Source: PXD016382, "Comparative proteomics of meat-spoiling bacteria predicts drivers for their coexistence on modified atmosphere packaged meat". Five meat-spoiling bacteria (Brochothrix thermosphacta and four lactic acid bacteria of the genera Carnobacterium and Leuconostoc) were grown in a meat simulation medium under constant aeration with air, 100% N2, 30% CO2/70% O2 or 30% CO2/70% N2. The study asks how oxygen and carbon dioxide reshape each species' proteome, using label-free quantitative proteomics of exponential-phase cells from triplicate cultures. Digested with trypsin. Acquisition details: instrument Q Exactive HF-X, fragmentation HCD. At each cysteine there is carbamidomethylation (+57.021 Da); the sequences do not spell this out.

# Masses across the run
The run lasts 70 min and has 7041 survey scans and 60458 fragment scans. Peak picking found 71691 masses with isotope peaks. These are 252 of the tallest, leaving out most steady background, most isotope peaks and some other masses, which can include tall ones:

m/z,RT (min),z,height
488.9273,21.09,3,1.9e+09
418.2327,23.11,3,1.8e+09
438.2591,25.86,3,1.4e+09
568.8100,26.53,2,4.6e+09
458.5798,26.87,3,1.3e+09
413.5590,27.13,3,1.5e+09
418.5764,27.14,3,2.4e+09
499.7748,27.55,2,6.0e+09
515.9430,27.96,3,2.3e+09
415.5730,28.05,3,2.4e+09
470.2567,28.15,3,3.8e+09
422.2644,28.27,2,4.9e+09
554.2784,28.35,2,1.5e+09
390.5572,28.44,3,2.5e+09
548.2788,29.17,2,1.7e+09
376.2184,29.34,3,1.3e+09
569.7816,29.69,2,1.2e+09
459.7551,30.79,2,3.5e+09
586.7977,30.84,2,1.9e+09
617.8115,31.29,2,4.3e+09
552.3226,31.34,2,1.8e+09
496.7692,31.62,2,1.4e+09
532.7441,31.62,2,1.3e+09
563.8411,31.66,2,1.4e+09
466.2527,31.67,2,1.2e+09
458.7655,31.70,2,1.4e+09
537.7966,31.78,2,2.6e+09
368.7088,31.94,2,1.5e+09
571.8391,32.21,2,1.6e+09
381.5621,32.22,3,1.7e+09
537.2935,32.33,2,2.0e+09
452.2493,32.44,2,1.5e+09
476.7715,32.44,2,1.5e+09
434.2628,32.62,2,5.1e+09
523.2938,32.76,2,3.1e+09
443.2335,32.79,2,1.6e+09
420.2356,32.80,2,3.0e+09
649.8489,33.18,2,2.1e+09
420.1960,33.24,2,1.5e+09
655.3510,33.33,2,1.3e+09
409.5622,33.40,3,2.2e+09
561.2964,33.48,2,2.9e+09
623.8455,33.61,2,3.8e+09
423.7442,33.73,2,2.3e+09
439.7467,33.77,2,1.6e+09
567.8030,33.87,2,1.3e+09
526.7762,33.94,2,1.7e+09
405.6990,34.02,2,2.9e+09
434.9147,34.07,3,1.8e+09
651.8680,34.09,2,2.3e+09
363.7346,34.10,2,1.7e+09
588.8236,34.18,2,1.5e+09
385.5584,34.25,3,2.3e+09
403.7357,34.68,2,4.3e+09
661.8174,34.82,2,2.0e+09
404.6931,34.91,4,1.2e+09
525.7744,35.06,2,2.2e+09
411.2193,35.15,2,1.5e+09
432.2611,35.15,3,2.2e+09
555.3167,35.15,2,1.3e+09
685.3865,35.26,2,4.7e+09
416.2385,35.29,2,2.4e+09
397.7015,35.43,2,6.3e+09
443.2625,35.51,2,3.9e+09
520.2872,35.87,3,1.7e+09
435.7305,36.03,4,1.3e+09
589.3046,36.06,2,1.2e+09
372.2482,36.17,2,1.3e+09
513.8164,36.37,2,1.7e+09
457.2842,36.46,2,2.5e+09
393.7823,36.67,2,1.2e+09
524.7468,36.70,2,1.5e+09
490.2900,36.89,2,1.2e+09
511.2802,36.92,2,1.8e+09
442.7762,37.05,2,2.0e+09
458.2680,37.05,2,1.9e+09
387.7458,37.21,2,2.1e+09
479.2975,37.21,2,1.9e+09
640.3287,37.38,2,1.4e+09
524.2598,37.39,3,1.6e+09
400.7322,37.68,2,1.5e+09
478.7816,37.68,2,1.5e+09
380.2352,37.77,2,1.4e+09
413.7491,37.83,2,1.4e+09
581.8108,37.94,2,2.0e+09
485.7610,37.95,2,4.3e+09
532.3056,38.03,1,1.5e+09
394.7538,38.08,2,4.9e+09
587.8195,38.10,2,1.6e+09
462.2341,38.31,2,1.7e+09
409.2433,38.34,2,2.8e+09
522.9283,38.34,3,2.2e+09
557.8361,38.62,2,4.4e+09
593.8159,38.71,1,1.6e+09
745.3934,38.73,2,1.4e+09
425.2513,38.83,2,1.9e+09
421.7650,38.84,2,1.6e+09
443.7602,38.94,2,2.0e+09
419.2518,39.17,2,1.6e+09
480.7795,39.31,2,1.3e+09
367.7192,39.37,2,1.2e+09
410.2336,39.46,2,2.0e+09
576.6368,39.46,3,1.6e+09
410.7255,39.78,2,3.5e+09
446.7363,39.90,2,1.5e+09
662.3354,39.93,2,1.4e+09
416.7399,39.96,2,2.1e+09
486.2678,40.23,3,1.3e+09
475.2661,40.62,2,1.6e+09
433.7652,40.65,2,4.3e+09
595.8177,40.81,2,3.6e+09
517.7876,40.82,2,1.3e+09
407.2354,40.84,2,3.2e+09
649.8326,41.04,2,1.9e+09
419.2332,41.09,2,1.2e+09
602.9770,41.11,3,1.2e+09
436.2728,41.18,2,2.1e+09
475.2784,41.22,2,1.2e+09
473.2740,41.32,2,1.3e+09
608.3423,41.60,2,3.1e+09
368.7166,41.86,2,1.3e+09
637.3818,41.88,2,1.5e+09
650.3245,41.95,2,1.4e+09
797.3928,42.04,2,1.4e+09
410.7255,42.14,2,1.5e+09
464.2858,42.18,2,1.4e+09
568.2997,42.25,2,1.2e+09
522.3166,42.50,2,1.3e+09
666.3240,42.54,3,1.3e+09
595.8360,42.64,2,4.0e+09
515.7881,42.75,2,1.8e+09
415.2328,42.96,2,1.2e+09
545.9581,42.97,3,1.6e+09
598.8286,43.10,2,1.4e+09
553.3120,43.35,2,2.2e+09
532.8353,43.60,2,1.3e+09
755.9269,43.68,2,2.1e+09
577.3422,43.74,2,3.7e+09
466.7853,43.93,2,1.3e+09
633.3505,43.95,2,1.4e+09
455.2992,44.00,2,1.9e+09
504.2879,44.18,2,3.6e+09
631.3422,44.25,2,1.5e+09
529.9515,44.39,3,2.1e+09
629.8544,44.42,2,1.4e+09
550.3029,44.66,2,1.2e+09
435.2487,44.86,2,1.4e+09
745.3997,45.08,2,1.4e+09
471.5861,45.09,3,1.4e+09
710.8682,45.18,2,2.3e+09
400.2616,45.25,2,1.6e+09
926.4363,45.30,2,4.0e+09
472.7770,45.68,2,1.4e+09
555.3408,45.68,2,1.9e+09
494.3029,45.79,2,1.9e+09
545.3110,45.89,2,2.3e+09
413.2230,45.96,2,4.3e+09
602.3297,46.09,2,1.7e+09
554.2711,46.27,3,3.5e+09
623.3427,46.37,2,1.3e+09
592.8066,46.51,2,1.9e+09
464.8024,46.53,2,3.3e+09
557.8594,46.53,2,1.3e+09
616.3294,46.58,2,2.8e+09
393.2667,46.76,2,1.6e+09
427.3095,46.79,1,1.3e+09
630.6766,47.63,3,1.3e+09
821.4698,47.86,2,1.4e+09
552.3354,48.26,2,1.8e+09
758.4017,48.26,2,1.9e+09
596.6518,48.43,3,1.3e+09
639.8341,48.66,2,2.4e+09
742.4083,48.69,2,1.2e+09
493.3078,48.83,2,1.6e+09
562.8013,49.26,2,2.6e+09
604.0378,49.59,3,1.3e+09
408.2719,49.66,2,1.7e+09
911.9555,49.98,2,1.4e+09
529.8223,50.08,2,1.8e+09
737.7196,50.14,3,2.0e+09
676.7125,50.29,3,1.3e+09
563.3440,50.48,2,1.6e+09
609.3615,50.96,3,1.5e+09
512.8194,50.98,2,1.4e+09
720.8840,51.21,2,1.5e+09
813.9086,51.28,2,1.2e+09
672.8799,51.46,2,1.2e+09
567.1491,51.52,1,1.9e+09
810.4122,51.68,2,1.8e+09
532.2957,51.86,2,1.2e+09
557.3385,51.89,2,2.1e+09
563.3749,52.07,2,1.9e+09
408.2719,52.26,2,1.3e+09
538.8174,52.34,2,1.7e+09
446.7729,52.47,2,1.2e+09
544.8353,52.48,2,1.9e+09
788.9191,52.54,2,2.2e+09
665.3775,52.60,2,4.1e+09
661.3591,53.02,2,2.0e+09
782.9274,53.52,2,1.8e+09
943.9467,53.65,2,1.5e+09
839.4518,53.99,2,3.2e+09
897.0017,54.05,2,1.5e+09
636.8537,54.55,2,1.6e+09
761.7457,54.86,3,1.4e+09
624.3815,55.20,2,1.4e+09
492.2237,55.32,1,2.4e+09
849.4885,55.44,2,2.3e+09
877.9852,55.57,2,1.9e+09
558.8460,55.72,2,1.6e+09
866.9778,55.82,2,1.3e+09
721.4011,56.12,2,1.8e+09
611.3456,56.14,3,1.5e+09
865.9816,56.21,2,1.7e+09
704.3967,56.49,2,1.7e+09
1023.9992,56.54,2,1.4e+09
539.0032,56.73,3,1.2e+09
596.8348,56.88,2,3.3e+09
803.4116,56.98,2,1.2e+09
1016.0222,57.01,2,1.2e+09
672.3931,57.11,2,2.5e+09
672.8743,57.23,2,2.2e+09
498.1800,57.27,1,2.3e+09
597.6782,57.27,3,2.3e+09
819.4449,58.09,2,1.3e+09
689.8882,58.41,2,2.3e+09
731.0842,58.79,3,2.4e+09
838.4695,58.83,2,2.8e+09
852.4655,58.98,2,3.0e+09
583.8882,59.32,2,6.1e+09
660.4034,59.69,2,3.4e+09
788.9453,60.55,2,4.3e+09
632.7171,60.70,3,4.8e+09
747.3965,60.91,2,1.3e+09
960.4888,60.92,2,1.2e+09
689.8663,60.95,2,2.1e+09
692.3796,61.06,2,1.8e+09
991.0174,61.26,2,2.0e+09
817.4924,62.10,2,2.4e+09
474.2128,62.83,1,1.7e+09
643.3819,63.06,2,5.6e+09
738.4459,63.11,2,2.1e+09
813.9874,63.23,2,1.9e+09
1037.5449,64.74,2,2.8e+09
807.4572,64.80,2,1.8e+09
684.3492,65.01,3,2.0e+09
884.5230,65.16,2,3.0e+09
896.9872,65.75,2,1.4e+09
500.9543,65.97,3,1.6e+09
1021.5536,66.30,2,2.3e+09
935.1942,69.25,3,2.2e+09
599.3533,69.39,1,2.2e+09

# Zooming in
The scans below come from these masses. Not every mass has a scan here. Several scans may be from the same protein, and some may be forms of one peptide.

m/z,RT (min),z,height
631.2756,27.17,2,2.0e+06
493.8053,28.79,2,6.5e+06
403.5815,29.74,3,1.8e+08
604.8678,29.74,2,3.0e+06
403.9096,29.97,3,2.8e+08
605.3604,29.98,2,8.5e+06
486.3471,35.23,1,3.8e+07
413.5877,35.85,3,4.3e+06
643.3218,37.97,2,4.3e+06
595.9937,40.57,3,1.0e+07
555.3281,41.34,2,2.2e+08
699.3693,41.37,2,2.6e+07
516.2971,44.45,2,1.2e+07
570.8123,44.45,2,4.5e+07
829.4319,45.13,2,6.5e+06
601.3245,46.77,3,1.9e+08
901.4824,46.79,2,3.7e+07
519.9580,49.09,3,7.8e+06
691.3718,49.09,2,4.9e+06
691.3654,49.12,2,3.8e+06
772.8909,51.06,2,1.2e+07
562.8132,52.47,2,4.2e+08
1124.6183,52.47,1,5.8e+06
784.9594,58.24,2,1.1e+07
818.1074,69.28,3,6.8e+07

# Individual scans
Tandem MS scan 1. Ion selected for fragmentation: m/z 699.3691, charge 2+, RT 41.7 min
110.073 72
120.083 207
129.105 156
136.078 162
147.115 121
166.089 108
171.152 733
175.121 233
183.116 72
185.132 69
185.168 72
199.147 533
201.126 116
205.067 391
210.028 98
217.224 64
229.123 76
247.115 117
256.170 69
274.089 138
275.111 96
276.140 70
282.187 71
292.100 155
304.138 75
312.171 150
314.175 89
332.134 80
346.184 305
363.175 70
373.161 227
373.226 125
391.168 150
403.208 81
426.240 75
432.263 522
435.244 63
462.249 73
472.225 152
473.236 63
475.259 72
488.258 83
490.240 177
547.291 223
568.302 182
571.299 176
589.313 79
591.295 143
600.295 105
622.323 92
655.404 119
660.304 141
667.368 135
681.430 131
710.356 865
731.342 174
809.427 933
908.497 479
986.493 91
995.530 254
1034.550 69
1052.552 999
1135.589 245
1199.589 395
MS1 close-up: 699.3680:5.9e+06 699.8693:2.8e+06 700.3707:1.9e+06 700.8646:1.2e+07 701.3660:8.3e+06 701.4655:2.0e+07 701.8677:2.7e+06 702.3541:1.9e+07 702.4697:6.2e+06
Peaks accounted for:
175.121,y1 +R
432.263,y4 +GSL
547.291,y5 +D
710.356,y6 +Y
809.427,y7 +V
908.497,y8 +V
995.530,y9 +S
1052.552,y10 +G
1199.589,y11 +M(ox)
600.295,y11(2+)
199.147,b2 +VV
346.184,b3 +M(ox)
403.208,b4 +G
490.240,b5 +S
589.313,b6 +V
1034.550,y10-18
1135.589,y11-64
568.302,y11-64(2+)
591.295,y11-18(2+)
282.187,b3-64
426.240,b5-64
472.225,b5-18
571.299,b6-18
171.152,a2
667.368,parent-64(2+)
183.116,internal SL-18
201.126,internal SL
205.067,internal M(ox)G
247.115,internal VM(ox)
274.089,internal M(ox)GS-18
292.100,internal M(ox)GS
304.138,internal VM(ox)G
391.168,internal VM(ox)GS
136.078,immonium Y
Rank 1: VVM(ox)GSVVYDGSLR
Probability: 99%
Close rivals: none

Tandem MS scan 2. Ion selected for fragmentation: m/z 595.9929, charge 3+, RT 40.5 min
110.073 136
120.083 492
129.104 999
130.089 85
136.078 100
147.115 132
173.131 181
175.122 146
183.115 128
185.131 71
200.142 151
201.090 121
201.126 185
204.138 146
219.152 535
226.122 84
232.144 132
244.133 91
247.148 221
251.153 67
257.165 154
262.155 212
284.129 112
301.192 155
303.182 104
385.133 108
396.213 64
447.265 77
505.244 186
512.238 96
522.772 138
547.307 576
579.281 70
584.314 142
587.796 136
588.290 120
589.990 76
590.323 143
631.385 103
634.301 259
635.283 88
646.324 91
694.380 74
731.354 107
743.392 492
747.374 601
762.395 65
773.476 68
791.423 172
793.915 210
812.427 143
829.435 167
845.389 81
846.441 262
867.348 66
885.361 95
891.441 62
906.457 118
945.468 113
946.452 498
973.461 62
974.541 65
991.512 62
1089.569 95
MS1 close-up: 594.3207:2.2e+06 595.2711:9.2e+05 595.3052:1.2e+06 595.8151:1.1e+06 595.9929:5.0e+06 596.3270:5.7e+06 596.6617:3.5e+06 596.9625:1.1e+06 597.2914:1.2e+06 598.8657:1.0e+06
Peaks accounted for:
175.122,y1 +R
262.155,y2 +S
505.244,y4 +NE
747.374,y6 +IE
846.441,y7 +V
974.541,y8 +K
1089.569,y9 +D
743.392,y13(2+)
793.915,y14(2+) +T
829.435,y15(2+) +A
200.142,b2 +KA
301.192,b3 +T
584.314,b6 +PAD
812.427,b8 +ID
183.115,b2-17
589.990,parent-18(3+)
284.129,internal PAD
590.323,parent-18(3+) iso1
Rank 1: KATPADIDKVIENESR
Probability: 99%
Close rivals: none

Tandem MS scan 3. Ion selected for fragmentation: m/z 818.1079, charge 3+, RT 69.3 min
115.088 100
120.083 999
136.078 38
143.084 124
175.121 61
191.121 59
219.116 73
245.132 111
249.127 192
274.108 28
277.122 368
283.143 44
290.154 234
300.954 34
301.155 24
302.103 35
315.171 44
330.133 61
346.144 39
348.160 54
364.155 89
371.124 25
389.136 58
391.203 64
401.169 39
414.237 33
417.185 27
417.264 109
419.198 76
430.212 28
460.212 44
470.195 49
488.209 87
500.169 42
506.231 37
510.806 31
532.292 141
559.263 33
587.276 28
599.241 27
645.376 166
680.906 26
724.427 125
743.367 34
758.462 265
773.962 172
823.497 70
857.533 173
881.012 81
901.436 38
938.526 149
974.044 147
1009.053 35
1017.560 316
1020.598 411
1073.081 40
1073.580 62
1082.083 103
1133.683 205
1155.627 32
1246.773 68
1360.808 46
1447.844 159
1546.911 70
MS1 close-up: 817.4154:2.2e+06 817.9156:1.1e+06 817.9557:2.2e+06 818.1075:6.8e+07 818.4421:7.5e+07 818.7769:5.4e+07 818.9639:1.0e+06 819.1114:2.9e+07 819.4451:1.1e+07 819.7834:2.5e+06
Peaks accounted for:
175.121,y1 +R
417.264,y3 +NK
532.292,y4 +D
645.376,y5 +I
758.462,y6 +L
857.533,y7 +V
1020.598,y8 +Y
510.806,y8(2+)
1133.683,y9 +I
1246.773,y10 +L
1360.808,y11 +N
680.906,y11(2+)
1447.844,y12 +S
724.427,y12(2+)
1546.911,y13 +V
773.962,y13(2+)
823.497,y14(2+) +V
881.012,y15(2+) +D
938.526,y16(2+) +D
974.044,y17(2+) +A
1017.560,y18(2+) +S
1082.083,y19(2+) +E
1155.627,y20(2+) +F
143.084,b2 +AA
290.154,b3 +F
419.198,b4 +E
506.231,b5 +S
1009.053,y18-17(2+)
1073.081,y19-18(2+)
1073.580,y19-17(2+)
559.263,b6-18
115.088,a2
391.203,a4
191.121,internal AF-28
219.116,internal AF
249.127,internal FE-28
274.108,internal SAD
277.122,internal FE
283.143,internal VSN-18
301.155,internal VSN
302.103,internal ADD
315.171,internal SNL
330.133,internal DDV
346.144,internal FES-18
348.160,internal AFE
364.155,internal FES
389.136,internal SADD
401.169,internal ADDV
414.237,internal VSNL
120.083,immonium F
136.078,immonium Y
Rank 1: AAFESADDVVSNLIYVLIDNKR
Probability: 99%
Close rivals: none

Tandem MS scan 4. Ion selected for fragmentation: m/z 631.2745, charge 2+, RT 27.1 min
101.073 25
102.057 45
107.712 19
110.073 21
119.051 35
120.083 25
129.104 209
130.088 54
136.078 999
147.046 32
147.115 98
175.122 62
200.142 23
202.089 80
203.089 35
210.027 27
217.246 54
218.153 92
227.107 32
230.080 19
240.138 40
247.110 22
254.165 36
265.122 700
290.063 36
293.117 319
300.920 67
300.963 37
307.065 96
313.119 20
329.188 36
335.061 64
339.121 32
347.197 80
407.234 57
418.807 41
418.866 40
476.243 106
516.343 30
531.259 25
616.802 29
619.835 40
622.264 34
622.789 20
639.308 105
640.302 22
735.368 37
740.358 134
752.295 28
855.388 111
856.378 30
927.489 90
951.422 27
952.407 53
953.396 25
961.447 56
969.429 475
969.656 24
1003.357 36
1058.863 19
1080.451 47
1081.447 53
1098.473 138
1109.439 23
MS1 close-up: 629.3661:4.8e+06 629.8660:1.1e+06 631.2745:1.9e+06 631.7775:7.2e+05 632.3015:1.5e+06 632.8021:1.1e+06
Peaks accounted for:
147.115,y1 +K
218.153,y2 +A
347.197,y3 +E
476.243,y4 +E
639.308,y5 +Y
740.358,y6 +T
855.388,y7 +D
969.429,y8 +N
1098.473,y9 +E
293.117,b2 +YE
129.104,y1-18
130.088,y1-17
200.142,y2-18
329.188,y3-18
951.422,y8-18
952.407,y8-17
1081.447,y9-17
265.122,a2
622.264,parent-18(2+)
230.080,internal ND
102.057,immonium E
136.078,immonium Y
Rank 1: YENDTYEEAK
Probability: 99%
Close rivals: none

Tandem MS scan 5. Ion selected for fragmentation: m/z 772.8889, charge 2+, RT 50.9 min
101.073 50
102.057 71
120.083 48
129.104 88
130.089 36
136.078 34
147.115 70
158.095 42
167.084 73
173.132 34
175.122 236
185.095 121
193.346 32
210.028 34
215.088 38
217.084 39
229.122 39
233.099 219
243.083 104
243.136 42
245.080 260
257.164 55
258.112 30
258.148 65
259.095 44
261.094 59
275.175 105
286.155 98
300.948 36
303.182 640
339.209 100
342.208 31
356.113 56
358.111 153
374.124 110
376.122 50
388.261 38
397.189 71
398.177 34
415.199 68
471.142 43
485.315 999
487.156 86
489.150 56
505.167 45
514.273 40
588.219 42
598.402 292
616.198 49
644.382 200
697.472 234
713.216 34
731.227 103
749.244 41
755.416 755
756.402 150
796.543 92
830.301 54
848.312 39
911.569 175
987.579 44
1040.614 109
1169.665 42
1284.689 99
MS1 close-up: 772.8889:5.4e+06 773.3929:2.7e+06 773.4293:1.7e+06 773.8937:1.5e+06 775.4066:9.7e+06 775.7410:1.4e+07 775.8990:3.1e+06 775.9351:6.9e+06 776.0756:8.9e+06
Peaks accounted for:
147.115,y1 +K
275.175,y2 +Q
388.261,y3 +L
485.315,y4 +P
598.402,y5 +L
697.472,y6 +V
796.543,y7 +V
911.569,y8 +D
1040.614,y9 +E
1169.665,y10 +E
1284.689,y11 +D
261.094,b2 +EM
376.122,b3 +D
505.167,b4 +E
749.244,b6 +ED
848.312,b7 +V
129.104,y1-18
130.089,y1-17
257.164,y2-18
258.148,y2-17
243.083,b2-18
358.111,b3-18
487.156,b4-18
616.198,b5-18
731.227,b6-18
830.301,b7-18
102.057,a1
233.099,a2
217.084,internal DE-28
245.080,internal DE
259.095,internal EE
339.209,internal PLQ
356.113,internal DEE-18
374.124,internal DEE
489.150,internal DEED
101.073,immonium Q
Rank 1: EMDEEDVVLPLQK
Probability: 99%
Close rivals: none

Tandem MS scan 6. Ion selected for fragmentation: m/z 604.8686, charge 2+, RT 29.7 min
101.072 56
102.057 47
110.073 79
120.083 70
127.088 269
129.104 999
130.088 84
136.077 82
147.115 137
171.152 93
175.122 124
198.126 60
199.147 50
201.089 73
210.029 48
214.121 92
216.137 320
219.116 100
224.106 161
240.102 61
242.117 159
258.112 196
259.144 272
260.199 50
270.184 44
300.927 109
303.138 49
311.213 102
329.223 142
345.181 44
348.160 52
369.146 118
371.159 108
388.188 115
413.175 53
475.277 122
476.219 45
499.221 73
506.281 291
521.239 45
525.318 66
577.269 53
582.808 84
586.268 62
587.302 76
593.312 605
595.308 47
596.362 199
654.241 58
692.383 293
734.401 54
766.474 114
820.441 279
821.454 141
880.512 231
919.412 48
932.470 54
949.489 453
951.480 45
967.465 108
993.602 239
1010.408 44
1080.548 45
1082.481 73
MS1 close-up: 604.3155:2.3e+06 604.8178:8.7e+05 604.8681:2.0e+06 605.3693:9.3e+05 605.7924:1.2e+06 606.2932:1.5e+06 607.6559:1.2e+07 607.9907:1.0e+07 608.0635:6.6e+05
Peaks accounted for:
147.115,y1 +K
260.199,y2 +I
525.318,y4 +HQ
596.362,y5 +A
766.474,y7 +GL
880.512,y8 +N
993.602,y9 +L
216.137,b2 +SK
329.223,b3 +L
475.277,b9(2+)
129.104,y1-18
130.088,y1-17
198.126,b2-18
311.213,b3-18
101.072,immonium Q
110.073,immonium H
Rank 1: SKLNGLAHQIK
Probability: 99%
Close rivals: none

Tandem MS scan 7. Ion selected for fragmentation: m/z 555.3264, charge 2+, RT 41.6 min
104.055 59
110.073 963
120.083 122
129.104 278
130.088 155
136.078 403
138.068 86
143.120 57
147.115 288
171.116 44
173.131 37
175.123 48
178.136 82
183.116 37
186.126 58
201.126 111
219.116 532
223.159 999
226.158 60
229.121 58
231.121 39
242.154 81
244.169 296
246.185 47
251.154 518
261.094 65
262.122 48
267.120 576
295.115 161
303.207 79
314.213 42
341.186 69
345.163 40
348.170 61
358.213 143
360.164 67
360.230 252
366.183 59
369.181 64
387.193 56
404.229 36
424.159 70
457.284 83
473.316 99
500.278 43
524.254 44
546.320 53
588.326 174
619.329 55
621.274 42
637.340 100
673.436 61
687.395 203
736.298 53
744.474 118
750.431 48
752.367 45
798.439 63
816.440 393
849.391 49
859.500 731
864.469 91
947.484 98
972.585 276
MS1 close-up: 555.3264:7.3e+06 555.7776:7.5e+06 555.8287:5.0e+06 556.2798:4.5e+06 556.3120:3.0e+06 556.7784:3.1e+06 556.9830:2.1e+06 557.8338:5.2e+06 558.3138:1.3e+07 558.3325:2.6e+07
Peaks accounted for:
147.115,y1 +K
246.185,y2 +V
303.207,y3 +G
360.230,y4 +G
473.316,y5 +I
673.436,y7 +SL
744.474,y8 +A
859.500,y9 +D
972.585,y10 +I
251.154,b2 +HI
366.183,b3 +D
524.254,b5 +AS
637.340,b6 +L
750.431,b7 +I
404.229,b8(2+) +G
864.469,b9 +G
129.104,y1-18
130.088,y1-17
348.170,b3-18
619.329,b6-18
223.159,a2
546.320,parent-18(2+)
143.120,internal IG-28
171.116,internal IG
173.131,internal SL-28
183.116,internal SL-18
201.126,internal SL
229.121,internal ID
314.213,internal SLI
387.193,internal IDAS
110.073,immonium H
Rank 1: HIDASLIGGVK
Probability: 99%
Close rivals: none
Probable second peptide in the scan: YMEVMVNPK, charge 2, m/z 555.78; its peaks: y2 244.169, b2 295.115, y3 358.213, b3 424.159, y4 457.284, y5 588.326, y6 687.395, y7 816.440, y8 947.484

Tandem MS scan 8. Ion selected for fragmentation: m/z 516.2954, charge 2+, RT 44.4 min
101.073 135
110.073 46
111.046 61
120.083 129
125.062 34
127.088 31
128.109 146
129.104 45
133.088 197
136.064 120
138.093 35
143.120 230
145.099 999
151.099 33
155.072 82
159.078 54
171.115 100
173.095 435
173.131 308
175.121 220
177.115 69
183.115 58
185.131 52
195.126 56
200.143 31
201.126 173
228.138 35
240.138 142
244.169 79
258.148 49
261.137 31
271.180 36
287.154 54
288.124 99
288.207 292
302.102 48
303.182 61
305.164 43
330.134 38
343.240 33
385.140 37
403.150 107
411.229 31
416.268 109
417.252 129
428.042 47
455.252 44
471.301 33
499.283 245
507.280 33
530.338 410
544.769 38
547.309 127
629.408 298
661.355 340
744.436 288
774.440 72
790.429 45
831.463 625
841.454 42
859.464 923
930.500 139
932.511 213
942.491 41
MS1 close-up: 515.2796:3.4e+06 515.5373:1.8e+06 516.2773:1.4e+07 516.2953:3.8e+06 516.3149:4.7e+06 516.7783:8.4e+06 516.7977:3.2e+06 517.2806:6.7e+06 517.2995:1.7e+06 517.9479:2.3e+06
Peaks accounted for:
175.121,y1 +R
303.182,y2 +Q
416.268,y3 +L
547.309,y4 +M
661.355,y5 +N
774.440,y6 +L
831.463,y7 +G
932.511,y8 +T
201.126,b2 +VT
258.148,b3 +G
183.115,b2-18
240.138,b3-18
173.131,a2
101.073,immonium Q
Rank 1: VTGLNMLQR
Probability: 99%
Close rivals: none

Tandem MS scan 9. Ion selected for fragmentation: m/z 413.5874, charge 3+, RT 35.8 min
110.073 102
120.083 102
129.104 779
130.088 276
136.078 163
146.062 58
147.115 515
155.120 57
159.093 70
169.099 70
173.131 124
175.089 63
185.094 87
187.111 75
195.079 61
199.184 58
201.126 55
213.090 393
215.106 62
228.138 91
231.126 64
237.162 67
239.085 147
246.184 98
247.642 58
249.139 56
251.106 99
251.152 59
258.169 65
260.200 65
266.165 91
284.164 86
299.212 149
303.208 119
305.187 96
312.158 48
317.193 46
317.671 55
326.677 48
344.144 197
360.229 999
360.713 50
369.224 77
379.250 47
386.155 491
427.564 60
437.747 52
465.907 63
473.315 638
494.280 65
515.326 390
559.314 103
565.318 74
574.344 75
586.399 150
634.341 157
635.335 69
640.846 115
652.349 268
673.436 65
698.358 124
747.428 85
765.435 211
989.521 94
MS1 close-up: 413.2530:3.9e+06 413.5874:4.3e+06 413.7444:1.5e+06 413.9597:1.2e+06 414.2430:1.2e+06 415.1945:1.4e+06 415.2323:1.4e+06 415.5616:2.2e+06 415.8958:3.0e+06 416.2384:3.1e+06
Peaks accounted for:
147.115,y1 +K
246.184,y2 +V
303.208,y3 +G
360.229,y4 +G
473.315,y5 +I
237.162,y5(2+)
586.399,y6 +L
673.436,y7 +S
266.165,b2 +KH
379.250,b3 +I
494.280,b4 +D
247.642,b4(2+)
565.318,b5 +A
652.349,b6 +S
326.677,b6(2+)
765.435,b7 +L
129.104,y1-18
130.088,y1-17
249.139,b2-17
634.341,b6-18
317.671,b6-18(2+)
747.428,b7-18
173.131,internal SL-28
201.126,internal SL
228.138,internal IGG
251.152,internal HI
110.073,immonium H
Rank 1: KHIDASLIGGVK selected as M+1
Probability: 99%
Close rivals: none

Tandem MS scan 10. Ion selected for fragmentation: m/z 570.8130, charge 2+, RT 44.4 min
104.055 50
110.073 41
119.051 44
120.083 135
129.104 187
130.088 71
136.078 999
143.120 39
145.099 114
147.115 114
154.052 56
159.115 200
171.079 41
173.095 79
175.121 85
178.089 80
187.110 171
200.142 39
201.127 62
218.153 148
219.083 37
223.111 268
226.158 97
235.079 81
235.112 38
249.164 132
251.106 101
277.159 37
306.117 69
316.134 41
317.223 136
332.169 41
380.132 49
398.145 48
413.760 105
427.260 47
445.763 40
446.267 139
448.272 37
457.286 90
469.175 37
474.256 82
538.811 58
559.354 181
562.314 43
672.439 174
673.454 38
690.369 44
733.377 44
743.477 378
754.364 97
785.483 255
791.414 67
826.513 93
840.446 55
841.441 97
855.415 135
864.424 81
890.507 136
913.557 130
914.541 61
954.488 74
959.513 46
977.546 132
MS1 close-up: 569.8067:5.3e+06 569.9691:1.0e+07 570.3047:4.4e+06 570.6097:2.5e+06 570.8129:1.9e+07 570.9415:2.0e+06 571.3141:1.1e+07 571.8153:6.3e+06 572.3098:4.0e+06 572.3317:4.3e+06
Peaks accounted for:
147.115,y1 +K
218.153,y2 +A
317.223,y3 +V
446.267,y4 +E
559.354,y5 +L
672.439,y6 +L
743.477,y7 +A
890.507,y8 +M(ox)
445.763,y8(2+)
977.546,y9 +S
251.106,b2 +YS
398.145,b3 +M(ox)
129.104,y1-18
130.088,y1-17
200.142,y2-18
201.127,y2-17
826.513,y8-64
413.760,y8-64(2+)
380.132,b3-18
223.111,a2
538.811,parent-64(2+)
219.083,internal M(ox)A
235.079,internal SM(ox)
306.117,internal SM(ox)A
332.169,internal M(ox)AL
427.260,internal ALLE
104.055,immonium M
136.078,immonium Y
Rank 1: YSM(ox)ALLEVAK
Probability: 99%
Close rivals: none

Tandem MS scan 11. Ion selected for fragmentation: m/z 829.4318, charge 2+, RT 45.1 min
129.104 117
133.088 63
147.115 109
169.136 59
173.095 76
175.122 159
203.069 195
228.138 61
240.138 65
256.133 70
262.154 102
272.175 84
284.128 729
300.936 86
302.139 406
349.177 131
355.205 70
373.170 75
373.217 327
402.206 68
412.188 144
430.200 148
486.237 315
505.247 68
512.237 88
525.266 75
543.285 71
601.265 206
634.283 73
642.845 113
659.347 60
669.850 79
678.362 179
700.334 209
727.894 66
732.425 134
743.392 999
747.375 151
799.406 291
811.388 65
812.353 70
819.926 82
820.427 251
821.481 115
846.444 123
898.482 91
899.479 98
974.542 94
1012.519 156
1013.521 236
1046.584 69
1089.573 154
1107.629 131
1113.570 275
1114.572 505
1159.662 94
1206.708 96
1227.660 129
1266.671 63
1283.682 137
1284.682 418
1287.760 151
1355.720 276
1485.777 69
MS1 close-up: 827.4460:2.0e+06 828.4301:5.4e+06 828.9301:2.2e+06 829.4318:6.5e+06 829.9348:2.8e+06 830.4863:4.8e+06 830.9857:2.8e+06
Against scan 2, the neutral mass is about 128.11 Da lighter. Recurring here: that scan's y1, y2, y4, y6, y7, y8, y9 and y13(2+).
Peaks accounted for:
175.122,y1 +R
262.154,y2 +S
505.247,y4 +NE
634.283,y5 +E
747.375,y6 +I
846.444,y7 +V
974.542,y8 +K
1089.573,y9 +D
659.347,y11(2+) +DI
1485.777,y13 +PA
743.392,y13(2+)
173.095,b2 +AT
820.427,parent-18(2+)
284.128,internal PAD
Rank 1: ATPADIDKVIENESR
Probability: 99%
Close rivals: none
Probable second peptide in the scan: DSVAGLTNVVVDHSDK, charge 2, m/z 828.43; its peaks: y1 147.115, b2 203.069, b3 302.139, y3 349.177, b5 430.200, y4 486.237, b6 543.285, y5 601.265, y6 700.334, y7 799.406, y8 898.482, y9 1012.519, y10 1113.570, y12 1283.682

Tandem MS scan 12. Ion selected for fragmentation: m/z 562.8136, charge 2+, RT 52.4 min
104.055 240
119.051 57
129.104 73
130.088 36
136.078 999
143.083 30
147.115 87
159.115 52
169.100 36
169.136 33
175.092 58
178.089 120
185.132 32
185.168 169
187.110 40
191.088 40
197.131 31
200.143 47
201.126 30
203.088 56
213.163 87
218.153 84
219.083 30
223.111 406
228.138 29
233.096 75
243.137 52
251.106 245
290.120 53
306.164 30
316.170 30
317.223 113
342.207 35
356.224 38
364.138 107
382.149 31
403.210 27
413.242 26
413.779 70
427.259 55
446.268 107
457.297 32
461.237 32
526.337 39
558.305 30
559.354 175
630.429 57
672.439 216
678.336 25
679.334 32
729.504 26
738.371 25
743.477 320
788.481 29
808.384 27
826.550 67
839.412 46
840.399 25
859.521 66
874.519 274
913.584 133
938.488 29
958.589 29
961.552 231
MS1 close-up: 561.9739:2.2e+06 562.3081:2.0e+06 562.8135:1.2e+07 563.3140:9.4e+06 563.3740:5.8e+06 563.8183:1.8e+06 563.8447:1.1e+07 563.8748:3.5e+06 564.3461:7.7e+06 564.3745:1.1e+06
Relative to scan 10, this peptide measures about 16.00 Da lighter. Shared peaks include that scan's b2, y1, y2, y3, y4, y5, y6 and y7. Shifted by that mass: scan 10's b3 to 382.149, y8 to 874.519, y9 to 961.552.
Peaks accounted for:
147.115,y1 +K
218.153,y2 +A
317.223,y3 +V
446.268,y4 +E
559.354,y5 +L
672.439,y6 +L
743.477,y7 +A
874.519,y8 +M
961.552,y9 +S
251.106,b2 +YS
382.149,b3 +M
129.104,y1-18
130.088,y1-17
200.143,y2-18
201.126,y2-17
233.096,b2-18
364.138,b3-18
223.111,a2
175.092,internal MA-28
185.132,internal AL
191.088,internal SM-28
203.088,internal MA
219.083,internal SM
243.137,internal LE
290.120,internal SMA
342.207,internal LEV
356.224,internal LLE
403.210,internal SMAL
413.242,internal LEVA
427.259,internal ALLE
104.055,immonium M
136.078,immonium Y
Rank 1: YSMALLEVAK
Probability: 99%
Close rivals: none

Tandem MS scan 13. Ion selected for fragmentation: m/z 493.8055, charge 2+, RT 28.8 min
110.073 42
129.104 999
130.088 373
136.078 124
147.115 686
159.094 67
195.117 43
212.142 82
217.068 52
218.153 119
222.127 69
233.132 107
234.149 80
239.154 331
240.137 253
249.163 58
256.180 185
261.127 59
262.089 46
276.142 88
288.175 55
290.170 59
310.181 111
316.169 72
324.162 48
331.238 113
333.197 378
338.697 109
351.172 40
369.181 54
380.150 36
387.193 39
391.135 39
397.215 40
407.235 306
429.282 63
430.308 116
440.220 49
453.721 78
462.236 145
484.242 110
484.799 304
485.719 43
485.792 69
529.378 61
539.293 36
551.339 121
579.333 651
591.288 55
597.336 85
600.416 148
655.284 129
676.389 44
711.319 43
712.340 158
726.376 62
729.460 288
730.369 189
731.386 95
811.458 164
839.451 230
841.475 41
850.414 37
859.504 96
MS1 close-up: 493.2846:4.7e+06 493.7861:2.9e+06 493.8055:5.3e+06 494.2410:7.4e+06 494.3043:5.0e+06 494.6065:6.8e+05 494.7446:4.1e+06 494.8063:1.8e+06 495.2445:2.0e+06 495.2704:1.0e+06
Peaks accounted for:
147.115,y1 +K
218.153,y2 +A
331.238,y3 +L
430.308,y4 +V
529.378,y5 +V
600.416,y6 +A
729.460,y7 +E
429.282,y8(2+) +K
387.193,b3 +EKE
129.104,y1-18
130.088,y1-17
240.137,b2-18
369.181,b3-18
440.220,b4-18
539.293,b5-18
484.799,parent-18(2+)
Rank 1: EKEAVVLAK
Probability: 99%
Close rivals: none
Probable second peptide in the scan: M(ox)NELSYSK, charge 2, m/z 494.23; its peaks: y2 234.149, b2 262.089, b3 391.135, y3 397.215, y5 597.336, y6 726.376

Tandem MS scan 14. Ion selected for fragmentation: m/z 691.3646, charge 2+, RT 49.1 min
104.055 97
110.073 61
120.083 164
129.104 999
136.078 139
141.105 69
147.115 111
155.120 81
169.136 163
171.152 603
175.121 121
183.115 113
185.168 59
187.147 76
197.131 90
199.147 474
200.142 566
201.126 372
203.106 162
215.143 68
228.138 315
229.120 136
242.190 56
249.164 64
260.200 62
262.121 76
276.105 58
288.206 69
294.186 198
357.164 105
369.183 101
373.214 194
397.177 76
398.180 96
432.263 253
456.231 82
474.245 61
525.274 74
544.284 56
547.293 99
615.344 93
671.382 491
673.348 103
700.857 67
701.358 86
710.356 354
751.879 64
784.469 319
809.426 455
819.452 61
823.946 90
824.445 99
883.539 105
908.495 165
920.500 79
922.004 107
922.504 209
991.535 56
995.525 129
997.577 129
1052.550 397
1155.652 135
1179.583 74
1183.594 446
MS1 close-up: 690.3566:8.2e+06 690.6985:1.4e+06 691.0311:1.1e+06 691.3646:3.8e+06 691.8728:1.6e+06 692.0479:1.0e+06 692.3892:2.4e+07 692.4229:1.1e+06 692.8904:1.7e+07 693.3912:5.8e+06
Relative to scan 1, the neutral mass is about 16.01 Da lighter. Recurring here: that scan's y1, y4, y5, y6, y7, y8, y9 and y10. Moved by the same mass: scan 1's y11 to 1183.594.
Peaks accounted for:
175.121,y1 +R
288.206,y2 +L
432.263,y4 +GS
547.293,y5 +D
710.356,y6 +Y
809.426,y7 +V
908.495,y8 +V
995.525,y9 +S
1052.550,y10 +G
1183.594,y11 +M
199.147,b2 +VV
474.245,b5 +MGS
456.231,b5-18
171.152,a2
276.105,internal MGS
104.055,immonium M
136.078,immonium Y
Rank 1: VVMGSVVYDGSLR
Probability: 90%
Close rivals: none

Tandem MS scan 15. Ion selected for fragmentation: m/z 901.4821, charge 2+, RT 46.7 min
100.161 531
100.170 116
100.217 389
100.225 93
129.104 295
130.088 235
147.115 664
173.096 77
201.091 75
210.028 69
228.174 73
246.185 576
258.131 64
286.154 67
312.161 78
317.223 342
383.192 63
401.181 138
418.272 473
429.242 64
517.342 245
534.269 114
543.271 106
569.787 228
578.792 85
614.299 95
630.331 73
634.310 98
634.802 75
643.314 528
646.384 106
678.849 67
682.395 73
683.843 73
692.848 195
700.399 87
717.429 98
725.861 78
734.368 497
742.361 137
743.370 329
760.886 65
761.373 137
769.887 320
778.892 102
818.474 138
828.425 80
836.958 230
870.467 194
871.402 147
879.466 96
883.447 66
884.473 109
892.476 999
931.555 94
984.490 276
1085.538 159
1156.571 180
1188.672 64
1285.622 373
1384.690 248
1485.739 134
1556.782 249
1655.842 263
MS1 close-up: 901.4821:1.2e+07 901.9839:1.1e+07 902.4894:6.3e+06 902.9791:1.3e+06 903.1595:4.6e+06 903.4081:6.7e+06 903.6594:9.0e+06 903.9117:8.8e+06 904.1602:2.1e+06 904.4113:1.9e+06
Peaks accounted for:
147.115,y1 +K
246.185,y2 +V
317.223,y3 +A
418.272,y4 +T
517.342,y5 +V
646.384,y6 +E
717.429,y7 +A
818.474,y8 +T
931.555,y9 +L
1188.672,y11 +QE
836.958,y15(2+)
286.154,b2 +ER
401.181,b3 +D
614.299,b5 +NV
742.361,b6 +Q
871.402,b7 +E
984.490,b8 +L
1085.538,b9 +T
543.271,b9(2+)
1156.571,b10 +A
578.792,b10(2+)
1285.622,b11 +E
643.314,b11(2+)
1384.690,b12 +V
692.848,b12(2+)
1485.739,b13 +T
743.370,b13(2+)
1556.782,b14 +A
778.892,b14(2+)
1655.842,b15 +V
828.425,b15(2+)
129.104,y1-18
130.088,y1-17
228.174,y2-18
700.399,y7-17
534.269,b9-18(2+)
569.787,b10-18(2+)
634.310,b11-18(2+)
634.802,b11-17(2+)
683.843,b12-18(2+)
734.368,b13-18(2+)
769.887,b14-18(2+)
892.476,parent-18(2+)
173.096,internal TA
201.091,internal AE
Rank 1: ERDNVQELTAEVTAVK
Probability: 99%
Close rivals: none

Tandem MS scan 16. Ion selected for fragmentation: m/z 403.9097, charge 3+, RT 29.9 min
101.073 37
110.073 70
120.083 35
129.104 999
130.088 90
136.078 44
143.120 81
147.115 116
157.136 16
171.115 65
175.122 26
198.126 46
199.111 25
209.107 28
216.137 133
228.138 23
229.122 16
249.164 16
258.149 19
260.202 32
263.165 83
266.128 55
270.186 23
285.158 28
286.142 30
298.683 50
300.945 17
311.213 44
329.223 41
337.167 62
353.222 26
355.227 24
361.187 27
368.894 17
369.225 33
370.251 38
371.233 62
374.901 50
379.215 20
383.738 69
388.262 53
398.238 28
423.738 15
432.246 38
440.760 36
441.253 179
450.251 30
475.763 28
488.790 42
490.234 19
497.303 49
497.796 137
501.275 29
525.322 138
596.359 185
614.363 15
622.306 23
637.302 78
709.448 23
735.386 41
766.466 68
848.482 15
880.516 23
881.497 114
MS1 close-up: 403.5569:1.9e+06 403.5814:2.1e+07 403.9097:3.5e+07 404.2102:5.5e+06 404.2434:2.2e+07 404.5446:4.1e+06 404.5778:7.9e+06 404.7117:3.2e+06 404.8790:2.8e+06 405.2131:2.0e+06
Compared with scan 6, this peptide measures about 0.98 Da heavier. Shared peaks include that scan's b2, b3, y1, y2, y4, y5 and y7. Moved by the same mass, divided by the ion's charge: scan 6's b9(2+) to 475.763, y8 to 881.497.
Peaks accounted for:
147.115,y1 +K
260.202,y2 +I
388.262,y3 +Q
525.322,y4 +H
263.165,y4(2+)
596.359,y5 +A
298.683,y5(2+)
709.448,y6 +L
355.227,y6(2+)
766.466,y7 +G
383.738,y7(2+)
881.497,y8 +N(deam)
441.253,y8(2+)
497.796,y9(2+) +L
374.901,y10(3+) +K
216.137,b2 +SK
329.223,b3 +L
501.275,b5 +N(deam)G
614.363,b6 +L
475.763,b9(2+) +AHQ
129.104,y1-18
130.088,y1-17
370.251,y3-18
371.233,y3-17
198.126,b2-18
199.111,b2-17
311.213,b3-18
398.238,parent-17(3+)
143.120,internal GL-28
171.115,internal GL
209.107,internal AH
229.122,internal LN(deam)
266.128,internal HQ
286.142,internal LN(deam)G
337.167,internal AHQ
379.215,internal HQI
450.251,internal LAHQ
101.073,immonium Q
110.073,immonium H
Rank 1: SKLN(deam)GLAHQIK
Probability: 99%
Close rivals: none

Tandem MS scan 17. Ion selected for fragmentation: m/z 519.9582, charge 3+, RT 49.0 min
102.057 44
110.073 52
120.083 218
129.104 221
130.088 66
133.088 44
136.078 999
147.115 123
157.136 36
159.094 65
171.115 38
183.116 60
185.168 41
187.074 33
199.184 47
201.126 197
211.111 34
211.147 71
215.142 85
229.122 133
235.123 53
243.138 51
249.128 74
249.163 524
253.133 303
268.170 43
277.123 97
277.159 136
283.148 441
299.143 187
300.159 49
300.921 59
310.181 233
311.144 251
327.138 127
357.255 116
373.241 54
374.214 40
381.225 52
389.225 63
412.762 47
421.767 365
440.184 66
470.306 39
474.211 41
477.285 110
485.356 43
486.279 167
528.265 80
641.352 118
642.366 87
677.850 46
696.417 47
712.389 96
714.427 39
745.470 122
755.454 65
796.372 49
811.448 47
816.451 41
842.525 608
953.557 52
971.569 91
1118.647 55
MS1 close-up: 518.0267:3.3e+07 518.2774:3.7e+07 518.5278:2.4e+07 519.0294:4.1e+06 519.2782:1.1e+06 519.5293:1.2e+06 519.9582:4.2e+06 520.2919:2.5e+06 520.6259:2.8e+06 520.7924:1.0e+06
Peaks accounted for:
147.115,y1 +K
357.255,y3 +PL
485.356,y4 +K
745.470,y6 +PY
373.241,y6(2+)
842.525,y7 +P
421.767,y7(2+)
971.569,y8 +E
1118.647,y9 +F
641.352,y10(2+) +Y
277.159,b2 +IY
129.104,y1-18
130.088,y1-17
953.557,y8-18
477.285,y8-18(2+)
249.163,a2
211.147,internal PL
249.128,internal FE-28
277.123,internal FE
283.148,internal YF-28
299.143,internal YY-28
311.144,internal YF
327.138,internal YY
389.225,internal PYK
474.211,internal YYF
486.279,internal PPYK
696.417,internal PPYKPL
102.057,immonium E
120.083,immonium F
136.078,immonium Y
Rank 1: IYYFEPPYKPLK
Probability: 99%
Close rivals: none

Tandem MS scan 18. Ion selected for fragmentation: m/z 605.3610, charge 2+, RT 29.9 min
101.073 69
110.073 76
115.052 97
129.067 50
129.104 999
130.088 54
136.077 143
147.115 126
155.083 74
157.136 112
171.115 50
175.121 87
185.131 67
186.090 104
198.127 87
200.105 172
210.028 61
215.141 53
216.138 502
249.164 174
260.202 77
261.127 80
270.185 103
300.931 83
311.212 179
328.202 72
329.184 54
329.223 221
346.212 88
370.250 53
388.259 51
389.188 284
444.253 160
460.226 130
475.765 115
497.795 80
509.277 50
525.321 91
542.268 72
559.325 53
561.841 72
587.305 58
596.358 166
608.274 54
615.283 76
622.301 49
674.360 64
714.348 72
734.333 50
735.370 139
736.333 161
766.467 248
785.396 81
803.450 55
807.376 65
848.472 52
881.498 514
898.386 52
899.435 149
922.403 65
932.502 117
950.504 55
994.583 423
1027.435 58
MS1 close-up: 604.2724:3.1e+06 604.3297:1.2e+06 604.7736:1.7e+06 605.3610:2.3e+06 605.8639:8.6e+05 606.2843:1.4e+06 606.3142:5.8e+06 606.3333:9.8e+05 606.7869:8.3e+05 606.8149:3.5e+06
Same neutral mass as scan 16, at another charge and at about the same time. The peaks in common include scan 16's y1, y2, y3, y4, y5, y7, y8 and y9(2+).
Peaks accounted for:
147.115,y1 +K
260.202,y2 +I
388.259,y3 +Q
525.321,y4 +H
596.358,y5 +A
766.467,y7 +GL
881.498,y8 +N(deam)
994.583,y9 +L
497.795,y9(2+)
561.841,y10(2+) +K
216.138,b2 +SK
329.223,b3 +L
444.253,b4 +N(deam)
475.765,b9(2+)
129.104,y1-18
130.088,y1-17
370.250,y3-18
198.127,b2-18
311.212,b3-18
932.502,b9-18
157.136,internal LA-28
171.115,internal GL
185.131,internal LA
101.073,immonium Q
110.073,immonium H
Rank 1: SKLN(deam)GLAHQIK
Probability: 99%
Close rivals: none

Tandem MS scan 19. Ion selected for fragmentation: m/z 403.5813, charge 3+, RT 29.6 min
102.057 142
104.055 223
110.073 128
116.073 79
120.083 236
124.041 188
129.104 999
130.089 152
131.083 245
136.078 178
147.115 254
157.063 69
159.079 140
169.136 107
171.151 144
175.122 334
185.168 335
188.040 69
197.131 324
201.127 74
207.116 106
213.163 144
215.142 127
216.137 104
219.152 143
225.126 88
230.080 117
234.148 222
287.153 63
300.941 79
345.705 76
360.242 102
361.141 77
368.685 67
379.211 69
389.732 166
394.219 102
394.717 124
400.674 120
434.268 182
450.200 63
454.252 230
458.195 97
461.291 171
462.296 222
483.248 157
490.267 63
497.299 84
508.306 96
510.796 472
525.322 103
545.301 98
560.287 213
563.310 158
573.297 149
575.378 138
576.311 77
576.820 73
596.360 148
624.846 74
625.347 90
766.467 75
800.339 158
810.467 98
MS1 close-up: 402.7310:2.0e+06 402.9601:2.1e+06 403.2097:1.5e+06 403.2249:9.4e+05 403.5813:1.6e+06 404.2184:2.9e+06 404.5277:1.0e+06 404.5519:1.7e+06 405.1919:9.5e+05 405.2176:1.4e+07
Same neutral mass as scan 6, at another charge and at about the same time. The peaks in common include that scan's b2, y1, y4, y5 and y7.
Peaks accounted for:
147.115,y1 +K
525.322,y4 +HQI
596.360,y5 +A
766.467,y7 +GL
497.299,y9(2+) +LN
216.137,b2 +SK
129.104,y1-18
130.089,y1-17
110.073,immonium H
Rank 1: SKLNGLAHQIK
Probability: 90%
Close rivals: none

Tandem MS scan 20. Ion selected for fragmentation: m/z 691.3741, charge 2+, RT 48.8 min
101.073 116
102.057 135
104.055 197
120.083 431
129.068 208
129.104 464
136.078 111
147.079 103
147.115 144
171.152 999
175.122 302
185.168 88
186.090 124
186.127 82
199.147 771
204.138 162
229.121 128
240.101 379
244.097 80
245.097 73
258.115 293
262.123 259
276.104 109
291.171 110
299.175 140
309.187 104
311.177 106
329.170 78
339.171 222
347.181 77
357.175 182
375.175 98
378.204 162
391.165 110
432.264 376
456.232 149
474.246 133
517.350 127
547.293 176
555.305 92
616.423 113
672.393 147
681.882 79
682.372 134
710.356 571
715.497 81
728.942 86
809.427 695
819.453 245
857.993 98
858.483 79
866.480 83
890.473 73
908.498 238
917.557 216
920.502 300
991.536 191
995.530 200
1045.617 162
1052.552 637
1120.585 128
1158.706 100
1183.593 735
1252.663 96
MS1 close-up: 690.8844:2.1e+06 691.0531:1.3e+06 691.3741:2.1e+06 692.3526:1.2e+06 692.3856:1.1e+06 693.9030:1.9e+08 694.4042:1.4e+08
Same precursor as scan 14 and at about the same time. The peaks in common include scan 14's y4, y5, y6, y7, y8, y9, y10 and y11.
Peaks accounted for:
175.122,y1 +R
432.264,y4 +GSL
547.293,y5 +D
710.356,y6 +Y
809.427,y7 +V
908.498,y8 +V
995.530,y9 +S
1052.552,y10 +G
1183.593,y11 +M
199.147,b2 +VV
474.246,b5 +MGS
456.232,b5-18
555.305,b6-18
171.152,a2
682.372,parent-18(2+)
276.104,internal MGS
375.175,internal VMGS
104.055,immonium M
136.078,immonium Y
Rank 1: VVMGSVVYDGSLR
Probability: 99%
Close rivals: none
Probable second peptide in the scan: FNEATGETLLMR, charge 2, m/z 691.35; its peaks: b2 262.123, b3 391.165, y7 819.453, y8 920.502, y9 991.536, y10 1120.585

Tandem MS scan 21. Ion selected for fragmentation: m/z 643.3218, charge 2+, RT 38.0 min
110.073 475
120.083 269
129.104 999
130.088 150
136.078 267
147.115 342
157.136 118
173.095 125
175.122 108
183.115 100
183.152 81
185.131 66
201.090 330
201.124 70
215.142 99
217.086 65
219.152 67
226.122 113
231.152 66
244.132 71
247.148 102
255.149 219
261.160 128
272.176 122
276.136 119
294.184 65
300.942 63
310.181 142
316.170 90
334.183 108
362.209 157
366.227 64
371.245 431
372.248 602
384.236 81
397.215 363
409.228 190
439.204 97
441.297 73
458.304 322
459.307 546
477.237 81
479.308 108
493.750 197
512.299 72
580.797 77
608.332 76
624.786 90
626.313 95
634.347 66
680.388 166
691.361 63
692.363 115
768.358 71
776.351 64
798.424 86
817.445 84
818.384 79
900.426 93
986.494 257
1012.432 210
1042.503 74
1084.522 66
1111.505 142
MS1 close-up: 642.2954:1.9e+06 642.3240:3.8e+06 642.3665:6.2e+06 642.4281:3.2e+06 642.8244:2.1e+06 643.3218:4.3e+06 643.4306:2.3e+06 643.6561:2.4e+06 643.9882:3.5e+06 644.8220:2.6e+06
Peaks accounted for: no assignments
Rank 1: none found

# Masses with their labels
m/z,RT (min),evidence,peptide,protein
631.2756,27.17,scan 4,YENDTYEEAK,Stage 0 sporulation protein (A0A1D2JYR3)
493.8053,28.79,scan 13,EKEAVVLAK,Stage 0 sporulation protein (A0A1D2JYR3)
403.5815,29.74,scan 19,SKLNGLAHQIK,atpH
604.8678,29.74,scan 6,SKLNGLAHQIK,atpH
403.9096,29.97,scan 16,SKLN(deam)GLAHQIK,atpH
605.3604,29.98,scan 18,SKLN(deam)GLAHQIK,atpH
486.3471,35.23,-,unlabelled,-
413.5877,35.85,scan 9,KHIDASLIGGVK selected as M+1,atpH
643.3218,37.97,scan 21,unlabelled,-
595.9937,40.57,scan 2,KATPADIDKVIENESR,Stage 0 sporulation protein (A0A1D2JYR3)
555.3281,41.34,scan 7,HIDASLIGGVK,atpH
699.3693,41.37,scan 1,VVM(ox)GSVVYDGSLR,atpH
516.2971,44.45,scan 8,VTGLNMLQR,Stage 0 sporulation protein (A0A1D2JYR3)
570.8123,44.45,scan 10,YSM(ox)ALLEVAK,atpH
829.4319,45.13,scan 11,ATPADIDKVIENESR,Stage 0 sporulation protein (A0A1D2JYR3)
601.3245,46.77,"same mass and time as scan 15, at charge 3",ERDNVQELTAEVTAVK,atpH
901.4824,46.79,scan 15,ERDNVQELTAEVTAVK,atpH
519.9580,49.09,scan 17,IYYFEPPYKPLK,Stage 0 sporulation protein (A0A1D2JYR3)
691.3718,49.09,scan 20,VVMGSVVYDGSLR,atpH
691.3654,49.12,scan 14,VVMGSVVYDGSLR,atpH
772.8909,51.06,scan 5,EMDEEDVVLPLQK,Stage 0 sporulation protein (A0A1D2JYR3)
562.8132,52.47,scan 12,YSMALLEVAK,atpH
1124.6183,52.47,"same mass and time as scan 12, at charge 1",YSMALLEVAK,atpH
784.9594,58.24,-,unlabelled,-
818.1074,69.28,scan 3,AAFESADDVVSNLIYVLIDNKR,atpH

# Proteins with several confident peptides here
- Scans 1, 3, 6, 7, 9, 10, 12, 14, 15, 16, 18, 19 and 20: 7 peptides of ATP synthase subunit delta (atpH, A0A1D2JXZ1). These scans cover residues 11-36, 65-86 and 143-178 of its 180 residues.
- Scans 2, 4, 5, 8, 11, 13 and 17: 7 peptides of Stage 0 sporulation protein (CNY62_06090, A0A1D2JYR3). These scans cover residues 15-26, 50-62, 66-90, 207-216 and 235-243 of its 271 residues.